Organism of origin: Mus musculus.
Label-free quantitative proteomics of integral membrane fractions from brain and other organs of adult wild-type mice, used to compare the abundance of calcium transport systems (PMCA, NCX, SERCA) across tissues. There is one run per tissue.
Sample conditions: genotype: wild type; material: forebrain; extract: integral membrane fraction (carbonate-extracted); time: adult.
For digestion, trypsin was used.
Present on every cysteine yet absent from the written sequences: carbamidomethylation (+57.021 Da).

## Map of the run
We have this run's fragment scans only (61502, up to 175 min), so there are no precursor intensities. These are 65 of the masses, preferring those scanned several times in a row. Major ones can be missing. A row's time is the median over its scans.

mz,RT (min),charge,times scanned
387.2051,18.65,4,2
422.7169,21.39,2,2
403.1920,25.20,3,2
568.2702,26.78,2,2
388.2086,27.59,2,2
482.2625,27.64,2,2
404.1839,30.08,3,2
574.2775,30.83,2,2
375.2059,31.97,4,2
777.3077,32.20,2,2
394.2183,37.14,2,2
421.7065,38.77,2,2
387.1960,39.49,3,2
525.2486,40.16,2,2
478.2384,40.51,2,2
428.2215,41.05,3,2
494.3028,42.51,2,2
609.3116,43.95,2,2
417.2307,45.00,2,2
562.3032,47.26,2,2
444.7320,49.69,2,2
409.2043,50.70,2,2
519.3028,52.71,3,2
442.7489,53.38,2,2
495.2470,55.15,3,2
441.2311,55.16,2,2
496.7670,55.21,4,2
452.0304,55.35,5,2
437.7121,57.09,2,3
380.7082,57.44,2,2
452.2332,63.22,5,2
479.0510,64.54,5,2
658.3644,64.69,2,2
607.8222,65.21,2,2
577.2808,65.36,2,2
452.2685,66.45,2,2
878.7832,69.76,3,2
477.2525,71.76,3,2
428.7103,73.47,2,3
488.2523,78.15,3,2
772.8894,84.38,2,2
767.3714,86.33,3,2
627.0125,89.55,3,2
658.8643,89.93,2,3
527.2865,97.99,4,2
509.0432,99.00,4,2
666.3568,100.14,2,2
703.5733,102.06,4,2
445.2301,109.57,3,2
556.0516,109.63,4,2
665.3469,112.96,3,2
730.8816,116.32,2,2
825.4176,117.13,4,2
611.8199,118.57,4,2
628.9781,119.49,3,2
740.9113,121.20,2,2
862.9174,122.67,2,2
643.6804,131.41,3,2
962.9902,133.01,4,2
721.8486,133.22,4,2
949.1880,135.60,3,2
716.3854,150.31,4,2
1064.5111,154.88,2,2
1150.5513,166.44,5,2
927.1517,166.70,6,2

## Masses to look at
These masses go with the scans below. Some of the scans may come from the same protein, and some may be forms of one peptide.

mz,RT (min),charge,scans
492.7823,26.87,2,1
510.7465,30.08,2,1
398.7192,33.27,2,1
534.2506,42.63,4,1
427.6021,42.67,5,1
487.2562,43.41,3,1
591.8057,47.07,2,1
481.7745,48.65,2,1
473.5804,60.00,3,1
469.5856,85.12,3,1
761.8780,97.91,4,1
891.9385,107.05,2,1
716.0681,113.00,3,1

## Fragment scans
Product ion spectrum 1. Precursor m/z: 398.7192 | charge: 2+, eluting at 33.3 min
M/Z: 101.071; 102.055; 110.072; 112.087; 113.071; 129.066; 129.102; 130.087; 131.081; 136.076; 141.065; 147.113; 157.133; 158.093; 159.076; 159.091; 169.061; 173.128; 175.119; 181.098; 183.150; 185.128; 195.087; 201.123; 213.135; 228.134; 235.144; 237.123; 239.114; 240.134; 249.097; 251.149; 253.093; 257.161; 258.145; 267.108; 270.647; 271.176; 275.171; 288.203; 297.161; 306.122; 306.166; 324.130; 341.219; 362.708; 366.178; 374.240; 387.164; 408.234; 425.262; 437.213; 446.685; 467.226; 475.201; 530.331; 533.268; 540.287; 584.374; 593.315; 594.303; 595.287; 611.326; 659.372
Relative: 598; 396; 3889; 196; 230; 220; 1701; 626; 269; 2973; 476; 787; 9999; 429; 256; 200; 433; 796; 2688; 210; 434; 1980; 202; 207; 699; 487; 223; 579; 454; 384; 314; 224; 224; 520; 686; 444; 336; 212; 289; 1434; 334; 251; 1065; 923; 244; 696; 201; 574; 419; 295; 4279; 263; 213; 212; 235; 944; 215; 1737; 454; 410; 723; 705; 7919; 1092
Assignments: 147.113 is y1 +K, 374.240 is y4 +LGG, 530.331 is y6 +GV, 267.108 is b2 +EH, 324.130 is b3 +G, 129.102 is y1-H2O, 130.087 is y1-NH3, 249.097 is b2-H2O, 306.122 is b3-H2O, 102.055 is a1, 239.114 is a2, 110.072 is immonium H
Matches:
  EHGVLGGK: 0.95

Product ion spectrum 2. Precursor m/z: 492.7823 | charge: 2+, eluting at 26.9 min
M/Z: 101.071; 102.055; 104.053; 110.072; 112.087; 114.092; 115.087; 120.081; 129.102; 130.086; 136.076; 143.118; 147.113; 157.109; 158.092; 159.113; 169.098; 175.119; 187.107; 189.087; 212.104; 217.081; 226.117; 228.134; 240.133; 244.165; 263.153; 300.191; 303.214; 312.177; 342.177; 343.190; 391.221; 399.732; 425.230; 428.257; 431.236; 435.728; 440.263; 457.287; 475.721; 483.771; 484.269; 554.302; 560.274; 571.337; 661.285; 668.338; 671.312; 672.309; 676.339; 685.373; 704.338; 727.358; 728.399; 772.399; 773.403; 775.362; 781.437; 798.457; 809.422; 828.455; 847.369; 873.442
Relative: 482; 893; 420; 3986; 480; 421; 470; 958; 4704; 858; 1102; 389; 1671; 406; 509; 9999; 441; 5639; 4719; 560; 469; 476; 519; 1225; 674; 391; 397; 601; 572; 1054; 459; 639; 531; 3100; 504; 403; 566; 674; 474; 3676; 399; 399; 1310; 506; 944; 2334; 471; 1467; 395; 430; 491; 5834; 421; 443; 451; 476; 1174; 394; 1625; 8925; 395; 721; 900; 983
Assignments: 175.119 is y1 +R, 303.214 is y2 +K, 457.287 is y4 +PG, 685.373 is y6 +NN, 343.190 is y6²⁺, 798.457 is y7 +L, 399.732 is y7²⁺, 187.107 is b2 +SV, 300.191 is b3 +L, 157.109 is y1-H2O, 158.092 is y1-NH3, 440.263 is y4-NH3, 554.302 is y5-NH3, 781.437 is y7-NH3, 391.221 is y7-NH3²⁺, 169.098 is b2-H2O, 159.113 is a2, 484.269 is precursor-NH3²⁺, 212.104 is internal-NP, 228.134 is internal-LN, 342.177 is internal-LNN, 112.087 is immonium R-NH3
Matches:
  SVLNNPGKR: 0.99

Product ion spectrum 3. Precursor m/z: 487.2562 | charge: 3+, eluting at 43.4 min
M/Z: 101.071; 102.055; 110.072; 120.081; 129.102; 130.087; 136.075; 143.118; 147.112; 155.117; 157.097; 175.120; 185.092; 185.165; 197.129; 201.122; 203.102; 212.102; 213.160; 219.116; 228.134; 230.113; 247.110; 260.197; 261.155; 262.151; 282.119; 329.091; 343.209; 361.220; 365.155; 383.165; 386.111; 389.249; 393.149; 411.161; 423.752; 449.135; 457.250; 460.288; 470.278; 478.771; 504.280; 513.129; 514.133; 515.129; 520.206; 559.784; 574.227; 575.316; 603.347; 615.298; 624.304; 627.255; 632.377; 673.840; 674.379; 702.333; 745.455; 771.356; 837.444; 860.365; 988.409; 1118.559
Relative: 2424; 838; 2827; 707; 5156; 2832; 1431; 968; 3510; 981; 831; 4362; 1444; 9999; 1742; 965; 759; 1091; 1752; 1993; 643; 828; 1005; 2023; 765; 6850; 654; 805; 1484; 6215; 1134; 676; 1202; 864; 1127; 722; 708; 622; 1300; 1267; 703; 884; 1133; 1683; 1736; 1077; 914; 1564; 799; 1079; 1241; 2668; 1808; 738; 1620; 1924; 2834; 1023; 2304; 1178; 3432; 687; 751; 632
Assignments: 147.112 is y1 +K, 260.197 is y2 +I, 603.347 is y5 +SQQ, 674.379 is y6 +A, 837.444 is y7 +Y, 1118.559 is y10 +SGH, 559.784 is y10²⁺, 624.304 is y11²⁺ +E, 673.840 is y12²⁺ +V, 213.160 is b2 +LV, 129.102 is y1-H2O, 130.087 is y1-NH3, 615.298 is y11-H2O²⁺, 185.165 is a2, 282.119 is internal-SGH, 411.161 is internal-ESGH, 101.071 is immonium Q, 102.055 is immonium E, 110.072 is immonium H, 136.075 is immonium Y
Matches:
  LVESGHYASQQIK: 0.99

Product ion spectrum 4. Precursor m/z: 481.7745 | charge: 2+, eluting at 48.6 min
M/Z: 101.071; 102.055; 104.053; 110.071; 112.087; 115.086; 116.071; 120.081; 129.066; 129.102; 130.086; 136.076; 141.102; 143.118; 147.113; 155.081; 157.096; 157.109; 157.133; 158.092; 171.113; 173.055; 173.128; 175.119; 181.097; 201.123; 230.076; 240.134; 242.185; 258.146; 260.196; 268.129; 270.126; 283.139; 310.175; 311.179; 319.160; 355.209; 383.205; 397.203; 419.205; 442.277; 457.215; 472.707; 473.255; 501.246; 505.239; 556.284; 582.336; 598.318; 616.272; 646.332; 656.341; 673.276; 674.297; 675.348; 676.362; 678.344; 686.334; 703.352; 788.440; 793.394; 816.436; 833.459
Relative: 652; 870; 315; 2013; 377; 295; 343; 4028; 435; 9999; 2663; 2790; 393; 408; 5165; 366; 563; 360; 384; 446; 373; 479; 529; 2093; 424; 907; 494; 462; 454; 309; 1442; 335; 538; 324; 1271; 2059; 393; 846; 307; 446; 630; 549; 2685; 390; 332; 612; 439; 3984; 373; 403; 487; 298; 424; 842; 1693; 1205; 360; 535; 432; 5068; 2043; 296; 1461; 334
Assignments: 147.113 is y1 +K, 260.196 is y2 +L, 457.215 is b4, 556.284 is b5 +V, 703.352 is b6 +F, 816.436 is b7 +L, 129.102 is y1-H2O, 130.086 is y1-NH3, 242.185 is y2-H2O, 788.440 is a7, 112.087 is immonium R-NH3, 120.081 is immonium F
Matches:
  RNADVFLK: 0.85

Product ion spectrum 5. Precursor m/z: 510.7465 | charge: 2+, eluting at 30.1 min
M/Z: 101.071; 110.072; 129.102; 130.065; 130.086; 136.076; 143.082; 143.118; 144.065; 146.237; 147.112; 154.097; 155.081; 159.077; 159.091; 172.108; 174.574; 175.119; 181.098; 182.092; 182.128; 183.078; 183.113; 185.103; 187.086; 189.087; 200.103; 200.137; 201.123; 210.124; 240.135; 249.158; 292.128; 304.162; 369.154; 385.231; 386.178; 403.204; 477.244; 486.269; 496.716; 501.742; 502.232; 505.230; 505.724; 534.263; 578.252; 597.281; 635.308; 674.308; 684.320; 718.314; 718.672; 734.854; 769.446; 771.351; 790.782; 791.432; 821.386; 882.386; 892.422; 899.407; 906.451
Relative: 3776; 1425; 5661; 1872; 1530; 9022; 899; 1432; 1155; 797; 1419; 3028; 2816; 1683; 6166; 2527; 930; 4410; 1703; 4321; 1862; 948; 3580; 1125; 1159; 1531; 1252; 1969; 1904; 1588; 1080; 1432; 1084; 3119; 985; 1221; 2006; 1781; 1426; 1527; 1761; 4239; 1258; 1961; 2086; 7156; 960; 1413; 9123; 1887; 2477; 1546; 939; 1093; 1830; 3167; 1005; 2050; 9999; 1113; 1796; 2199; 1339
Assignments: 175.119 is y1 +R, 477.244 is y4 +SSQ, 534.263 is y5 +G, 635.308 is y6 +T, 821.386 is y7 +W, 892.422 is y8 +A, 200.103 is b2 +QA, 386.178 is b3 +W, 718.314 is b7, 182.092 is b2-H2O, 183.078 is b2-NH3, 369.154 is b3-NH3, 101.071 is a1, 172.108 is a2, 501.742 is precursor-H2O²⁺, 502.232 is precursor-NH3²⁺, 159.077 is internal-TG, 159.091 is immonium W
Matches:
  QAWTGSSQR: 0.99
Probable second peptide in the scan: QVLYQQSSGHNNR (3+, m/z 510.92): 403.204 is y3, 597.281 is y5, 684.320 is y6, 771.351 is y7, 899.407 is y8

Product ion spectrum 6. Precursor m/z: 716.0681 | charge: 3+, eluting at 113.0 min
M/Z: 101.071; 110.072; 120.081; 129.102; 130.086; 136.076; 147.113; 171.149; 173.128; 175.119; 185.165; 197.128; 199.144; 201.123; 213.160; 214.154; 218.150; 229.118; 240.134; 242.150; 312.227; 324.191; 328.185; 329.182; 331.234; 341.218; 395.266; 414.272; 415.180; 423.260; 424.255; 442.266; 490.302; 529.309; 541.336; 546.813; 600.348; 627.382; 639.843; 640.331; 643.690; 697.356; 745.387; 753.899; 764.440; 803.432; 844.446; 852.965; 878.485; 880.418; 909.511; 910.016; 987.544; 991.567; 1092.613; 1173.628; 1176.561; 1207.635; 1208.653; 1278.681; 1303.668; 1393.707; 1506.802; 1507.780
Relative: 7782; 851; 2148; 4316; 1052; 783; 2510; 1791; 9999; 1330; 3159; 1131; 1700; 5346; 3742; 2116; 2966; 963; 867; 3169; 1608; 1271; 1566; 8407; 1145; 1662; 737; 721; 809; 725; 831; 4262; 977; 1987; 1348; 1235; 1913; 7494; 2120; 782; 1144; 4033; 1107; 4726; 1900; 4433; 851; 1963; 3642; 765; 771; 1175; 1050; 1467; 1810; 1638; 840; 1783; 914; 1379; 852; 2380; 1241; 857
Assignments: 147.113 is y1 +K, 218.150 is y2 +A, 331.234 is y3 +L, 627.382 is y6 +PAQ, 764.440 is y7 +H, 878.485 is y8 +N, 991.567 is y9 +I, 1092.613 is y10 +T, 546.813 is y10²⁺, 1207.635 is y11 +D, 1278.681 is y12 +A, 639.843 is y12²⁺, 1393.707 is y13 +D, 697.356 is y13²⁺, 1506.802 is y14 +L, 753.899 is y14²⁺, 803.432 is y15²⁺ +V, 852.965 is y16²⁺ +V, 909.511 is y17²⁺ +L, 201.123 is b2 +SL, 329.182 is b3 +Q, 442.266 is b4 +L, 541.336 is b5 +V, 844.446 is b16²⁺, 129.102 is y1-H2O, 130.086 is y1-NH3, 745.387 is y14-NH3²⁺, 424.255 is b4-H2O, 173.128 is a2, 414.272 is a4, 171.149 is internal-VV-CO, 185.165 is internal-LV-CO, 199.144 is internal-VV, 213.160 is internal-LV, 214.154 is internal-LQ-CO, 229.118 is internal-LD, 242.150 is internal-LQ, 312.227 is internal-LVV, 328.185 is internal-VLD, 341.218 is internal-QLV, 415.180 is internal-LDAD, 101.071 is immonium Q, 110.072 is immonium H, 910.016 is y17²⁺ M+1
Matches:
  SLQLVVLDADTINHPAQLAK: 0.99

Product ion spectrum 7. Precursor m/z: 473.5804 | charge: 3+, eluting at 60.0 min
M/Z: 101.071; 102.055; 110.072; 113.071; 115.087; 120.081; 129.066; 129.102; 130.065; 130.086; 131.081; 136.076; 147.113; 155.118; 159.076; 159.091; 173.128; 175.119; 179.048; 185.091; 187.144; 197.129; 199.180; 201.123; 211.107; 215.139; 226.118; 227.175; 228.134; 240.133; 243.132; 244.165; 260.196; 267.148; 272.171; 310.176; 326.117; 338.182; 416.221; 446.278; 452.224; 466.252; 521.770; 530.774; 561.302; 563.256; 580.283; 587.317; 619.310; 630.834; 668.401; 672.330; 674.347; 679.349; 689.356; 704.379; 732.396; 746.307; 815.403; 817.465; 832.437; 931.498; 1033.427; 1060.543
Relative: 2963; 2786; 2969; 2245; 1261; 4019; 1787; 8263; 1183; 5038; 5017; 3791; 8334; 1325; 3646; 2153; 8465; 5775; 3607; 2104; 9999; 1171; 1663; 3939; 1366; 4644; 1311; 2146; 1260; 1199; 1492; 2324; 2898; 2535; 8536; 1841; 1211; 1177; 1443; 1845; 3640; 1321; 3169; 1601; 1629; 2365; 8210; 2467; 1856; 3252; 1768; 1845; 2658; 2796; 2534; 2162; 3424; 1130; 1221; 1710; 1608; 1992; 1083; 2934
Assignments: 147.113 is y1 +K, 260.196 is y2 +I, 446.278 is y3 +W, 561.302 is y4 +D, 689.356 is y5 +Q, 817.465 is y6 +K, 931.498 is y7 +N, 466.252 is y7²⁺, 1060.543 is y8 +E, 530.774 is y8²⁺, 587.317 is y9²⁺ +I, 630.834 is y10²⁺ +S, 674.347 is y11²⁺ +S, 159.076 is b2 +AS, 129.102 is y1-H2O, 130.086 is y1-NH3, 672.330 is y5-NH3, 521.770 is y8-H2O²⁺, 131.081 is a2, 101.071 is immonium Q, 102.055 is immonium E, 159.091 is immonium W
Matches:
  ASSIENKQDWIK: 0.99

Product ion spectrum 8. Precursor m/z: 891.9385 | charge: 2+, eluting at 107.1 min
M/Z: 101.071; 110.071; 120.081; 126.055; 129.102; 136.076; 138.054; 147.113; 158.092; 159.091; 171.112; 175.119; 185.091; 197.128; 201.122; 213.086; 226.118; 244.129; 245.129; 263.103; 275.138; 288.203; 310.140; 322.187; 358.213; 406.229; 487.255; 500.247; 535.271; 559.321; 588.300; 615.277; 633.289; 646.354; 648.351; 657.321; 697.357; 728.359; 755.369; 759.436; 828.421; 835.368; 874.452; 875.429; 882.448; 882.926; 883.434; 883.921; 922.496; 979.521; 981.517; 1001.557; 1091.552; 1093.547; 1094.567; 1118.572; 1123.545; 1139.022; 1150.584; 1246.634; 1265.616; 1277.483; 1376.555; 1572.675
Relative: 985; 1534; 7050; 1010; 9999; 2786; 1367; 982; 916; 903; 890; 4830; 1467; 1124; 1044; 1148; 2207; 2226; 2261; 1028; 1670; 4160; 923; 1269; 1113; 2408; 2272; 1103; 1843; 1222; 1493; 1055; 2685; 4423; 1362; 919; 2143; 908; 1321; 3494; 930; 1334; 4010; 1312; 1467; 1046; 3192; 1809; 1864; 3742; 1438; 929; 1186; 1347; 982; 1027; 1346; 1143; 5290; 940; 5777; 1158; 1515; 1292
Assignments: 175.119 is y1 +R, 288.203 is y2 +L, 559.321 is y5 +AAE, 646.354 is y6 +S, 759.436 is y7 +I, 922.496 is y8 +Y, 979.521 is y9 +G, 1150.584 is y11 +GN, 1265.616 is y12 +D, 697.357 is y13²⁺ +K, 275.138 is b2 +[Formyl]-VF, 633.289 is b5 +DKD, 158.092 is y1-NH3, 500.247 is b4-H2O, 615.277 is b5-H2O, 882.926 is precursor-H2O²⁺, 883.434 is precursor-NH3²⁺, 201.122 is internal-IS, 244.129 is internal-DK, 263.103 is internal-FD, 120.081 is immonium F, 136.076 is immonium Y
Matches:
  [Formyl]-VFDKDGNGYISAAELR: 0.90

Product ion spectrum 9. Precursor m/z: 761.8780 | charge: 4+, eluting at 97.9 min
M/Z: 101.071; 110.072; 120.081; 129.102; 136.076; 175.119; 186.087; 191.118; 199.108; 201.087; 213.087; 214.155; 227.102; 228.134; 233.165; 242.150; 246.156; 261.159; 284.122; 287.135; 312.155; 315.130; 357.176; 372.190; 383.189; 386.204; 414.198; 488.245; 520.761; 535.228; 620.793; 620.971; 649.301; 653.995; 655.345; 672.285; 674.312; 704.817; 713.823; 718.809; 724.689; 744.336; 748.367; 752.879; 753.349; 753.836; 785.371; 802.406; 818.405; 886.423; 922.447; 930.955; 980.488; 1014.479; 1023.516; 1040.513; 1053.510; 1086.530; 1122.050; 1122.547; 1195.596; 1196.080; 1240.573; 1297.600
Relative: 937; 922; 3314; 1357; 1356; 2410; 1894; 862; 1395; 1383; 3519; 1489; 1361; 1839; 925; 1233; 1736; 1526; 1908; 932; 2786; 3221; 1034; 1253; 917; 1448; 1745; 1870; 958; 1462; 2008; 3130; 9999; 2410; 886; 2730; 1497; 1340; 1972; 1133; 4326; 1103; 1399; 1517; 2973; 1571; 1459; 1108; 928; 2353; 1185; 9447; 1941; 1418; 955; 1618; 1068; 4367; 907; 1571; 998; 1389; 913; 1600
Assignments: 175.119 is y1 +R, 488.245 is y4 +PSE, 674.312 is y6 +GE, 1040.513 is y9 +HTK, 520.761 is y9²⁺, 752.879 is y13²⁺, 818.405 is y14²⁺ +M, 930.955 is y16²⁺ +PQ, 620.971 is y16³⁺, 980.488 is y17²⁺ +V, 653.995 is y17³⁺, 1086.530 is y19²⁺ +PD, 724.689 is y19³⁺, 186.087 is b3 +GGA, 315.130 is b4 +E, 414.198 is b5 +V, 655.345 is b7 +QI, 802.406 is b8 +F, 1122.050 is b21²⁺, 748.367 is b21³⁺, 287.135 is y2-NH3, 886.423 is y8-NH3, 922.447 is y16-NH3²⁺, 386.204 is a5, 199.108 is internal-EP-CO, 201.087 is internal-AE, 213.087 is internal-PD, 214.155 is internal-QI-CO, 227.102 is internal-EP, 228.134 is internal-VQ, 233.165 is internal-IF-CO, 242.150 is internal-QI, 261.159 is internal-IF, 284.122 is internal-APD, 312.155 is internal-PDV, 357.176 is internal-EVQ, 101.071 is immonium Q, 110.072 is immonium H, 120.081 is immonium F, 1122.547 is b21²⁺ M+1
Matches:
  GGAEVQIFAPDVPQMHVIDHTKGEPSER: 0.99

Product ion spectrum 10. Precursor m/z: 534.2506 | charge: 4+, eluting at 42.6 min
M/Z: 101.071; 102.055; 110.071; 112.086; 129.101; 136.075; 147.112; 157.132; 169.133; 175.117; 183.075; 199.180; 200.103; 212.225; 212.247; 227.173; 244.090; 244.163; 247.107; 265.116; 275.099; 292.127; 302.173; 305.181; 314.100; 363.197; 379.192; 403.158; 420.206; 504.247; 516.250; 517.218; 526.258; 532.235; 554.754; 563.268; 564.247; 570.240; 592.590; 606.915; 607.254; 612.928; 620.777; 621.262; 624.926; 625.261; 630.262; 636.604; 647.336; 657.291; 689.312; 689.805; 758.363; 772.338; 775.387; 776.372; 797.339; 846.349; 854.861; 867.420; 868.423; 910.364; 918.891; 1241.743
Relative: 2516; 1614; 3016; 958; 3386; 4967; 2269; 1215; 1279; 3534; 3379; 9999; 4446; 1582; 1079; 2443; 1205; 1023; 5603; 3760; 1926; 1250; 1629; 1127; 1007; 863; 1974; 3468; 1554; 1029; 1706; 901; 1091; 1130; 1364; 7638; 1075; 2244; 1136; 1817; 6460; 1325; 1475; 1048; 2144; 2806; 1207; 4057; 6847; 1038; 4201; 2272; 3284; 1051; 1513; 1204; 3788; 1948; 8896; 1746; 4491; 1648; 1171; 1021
Assignments: 175.117 is y1 +R, 563.268 is y8²⁺, 620.777 is y9²⁺ +D, 689.312 is y10²⁺ +H, 797.339 is y12²⁺ +SE, 854.861 is y13²⁺ +D, 570.240 is y13³⁺, 918.891 is y14²⁺ +Q, 612.928 is y14³⁺, 636.604 is y15³⁺ +A, 227.173 is b2 +LL, 554.754 is y8-NH3²⁺, 846.349 is y13-NH3²⁺, 910.364 is y14-NH3²⁺, 199.180 is a2, 101.071 is immonium Q, 102.055 is immonium E, 110.071 is immonium H, 112.086 is immonium R-NH3
Matches:
  LLAQDSEHDHNDRNWQR: 0.99

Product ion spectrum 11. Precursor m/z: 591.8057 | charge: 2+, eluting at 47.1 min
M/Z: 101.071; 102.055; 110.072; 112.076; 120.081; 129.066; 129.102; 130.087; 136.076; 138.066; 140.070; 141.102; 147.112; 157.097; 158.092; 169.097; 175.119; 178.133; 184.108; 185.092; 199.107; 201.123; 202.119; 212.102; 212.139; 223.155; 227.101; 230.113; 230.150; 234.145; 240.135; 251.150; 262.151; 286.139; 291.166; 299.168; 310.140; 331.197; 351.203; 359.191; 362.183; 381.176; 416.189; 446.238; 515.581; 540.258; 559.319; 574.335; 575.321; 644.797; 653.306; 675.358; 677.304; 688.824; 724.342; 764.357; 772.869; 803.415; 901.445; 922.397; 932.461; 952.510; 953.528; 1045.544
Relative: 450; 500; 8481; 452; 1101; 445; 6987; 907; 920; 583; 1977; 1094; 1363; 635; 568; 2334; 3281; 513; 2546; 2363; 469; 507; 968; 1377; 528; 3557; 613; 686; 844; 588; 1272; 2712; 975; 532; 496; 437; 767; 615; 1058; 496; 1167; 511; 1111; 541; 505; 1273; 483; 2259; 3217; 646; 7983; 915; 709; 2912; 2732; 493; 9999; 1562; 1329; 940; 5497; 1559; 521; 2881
Assignments: 175.119 is y1 +R, 675.358 is y5, 803.415 is y6 +Q, 932.461 is y7 +E, 1045.544 is y8 +L, 251.150 is b2 +HL, 158.092 is y1-NH3, 362.183 is b3-H2O, 223.155 is a2, 101.071 is immonium Q, 102.055 is immonium E, 110.072 is immonium H
Matches:
  HLEQCVQLR: 0.99

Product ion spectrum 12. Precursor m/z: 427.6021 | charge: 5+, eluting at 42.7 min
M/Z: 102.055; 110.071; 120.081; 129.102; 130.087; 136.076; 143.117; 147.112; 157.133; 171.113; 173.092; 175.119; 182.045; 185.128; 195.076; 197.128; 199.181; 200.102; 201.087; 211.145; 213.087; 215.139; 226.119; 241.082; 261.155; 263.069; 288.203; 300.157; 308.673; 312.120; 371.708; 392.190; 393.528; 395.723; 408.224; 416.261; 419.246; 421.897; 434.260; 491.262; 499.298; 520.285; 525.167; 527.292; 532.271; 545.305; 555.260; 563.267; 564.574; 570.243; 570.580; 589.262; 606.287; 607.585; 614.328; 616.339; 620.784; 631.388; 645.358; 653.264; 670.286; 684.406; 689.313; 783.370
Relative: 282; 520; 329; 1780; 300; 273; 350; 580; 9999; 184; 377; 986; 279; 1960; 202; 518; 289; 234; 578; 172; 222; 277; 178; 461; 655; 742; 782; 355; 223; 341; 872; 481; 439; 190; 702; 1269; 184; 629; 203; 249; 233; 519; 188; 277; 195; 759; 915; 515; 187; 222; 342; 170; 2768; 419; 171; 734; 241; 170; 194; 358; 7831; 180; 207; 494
The same neutral mass as scan 10, in a different charge state and at about the same time. The peaks in common include that scan's y1, y8²⁺, y9²⁺, y10²⁺ and y13³⁺.
Assignments: 175.119 is y1 +R, 563.267 is y8²⁺, 620.784 is y9²⁺ +D, 689.313 is y10²⁺ +H, 570.243 is y13³⁺ +DSE, 199.181 is a2, 102.055 is immonium E, 110.071 is immonium H, 570.580 is y13³⁺ M+1
Matches:
  LLAQDSEHDHNDRNWQR: 0.90
Probable second peptide in the scan: AIDM[Oxidation]FNK (2+, m/z 427.71): 147.112 is y1, 185.128 is b2, 261.155 is y2, 300.157 is b3, 408.224 is y3, 555.260 is y4, 670.286 is y5, 783.370 is y6

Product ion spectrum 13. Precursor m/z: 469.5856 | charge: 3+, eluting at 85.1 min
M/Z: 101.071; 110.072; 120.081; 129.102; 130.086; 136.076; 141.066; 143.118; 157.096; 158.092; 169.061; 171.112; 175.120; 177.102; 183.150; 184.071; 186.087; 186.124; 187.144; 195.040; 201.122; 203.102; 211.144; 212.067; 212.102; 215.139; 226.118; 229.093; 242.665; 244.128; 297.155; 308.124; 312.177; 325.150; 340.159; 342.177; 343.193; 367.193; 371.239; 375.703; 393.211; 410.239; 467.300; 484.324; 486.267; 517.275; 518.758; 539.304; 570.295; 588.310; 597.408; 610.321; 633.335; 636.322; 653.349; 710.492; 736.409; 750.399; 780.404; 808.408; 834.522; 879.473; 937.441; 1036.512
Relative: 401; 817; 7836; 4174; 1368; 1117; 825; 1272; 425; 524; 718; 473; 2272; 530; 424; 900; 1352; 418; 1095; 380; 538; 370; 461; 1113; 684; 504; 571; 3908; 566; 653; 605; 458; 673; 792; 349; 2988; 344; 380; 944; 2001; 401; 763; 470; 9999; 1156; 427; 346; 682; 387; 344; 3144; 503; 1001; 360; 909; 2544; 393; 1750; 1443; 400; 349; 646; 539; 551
Assignments: none
Matches: no peptide assigned

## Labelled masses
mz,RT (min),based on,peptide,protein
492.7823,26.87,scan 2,SVLNNPGKR,Cacnb3
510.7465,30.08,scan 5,QAWTGSSQR,Cacnb3
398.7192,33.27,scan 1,EHGVLGGK,Ddah2
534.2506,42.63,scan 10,LLAQDSEHDHNDRNWQR,Cacnb3
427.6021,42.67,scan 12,LLAQDSEHDHNDRNWQR,Cacnb3
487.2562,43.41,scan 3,LVESGHYASQQIK,Trio
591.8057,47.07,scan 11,HLEQCVQLR,Trio
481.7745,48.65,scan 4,RNADVFLK,Trio
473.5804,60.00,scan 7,ASSIENKQDWIK,Trio
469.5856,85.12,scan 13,unknown,-
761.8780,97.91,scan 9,GGAEVQIFAPDVPQMHVIDHTKGEPSER,Gatd3
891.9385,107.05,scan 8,[Formyl]-VFDKDGNGYISAAELR,Calm1
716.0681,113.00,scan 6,SLQLVVLDADTINHPAQLAK,Cacnb3

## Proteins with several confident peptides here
- Scans 2, 5, 6, 10 and 12: 4 peptides of Voltage-dependent L-type calcium channel subunit beta-3 (Cacnb3, P54285). These scans cover residues 227-235, 263-282, 412-420 and 459-475 of its 484 residues.
- Scans 3, 4, 7 and 11: 4 peptides of Triple functional domain protein (Trio, Q0KL02). These scans cover residues 408-420, 902-910, 1079-1086 and 1573-1584 of its 3102 residues.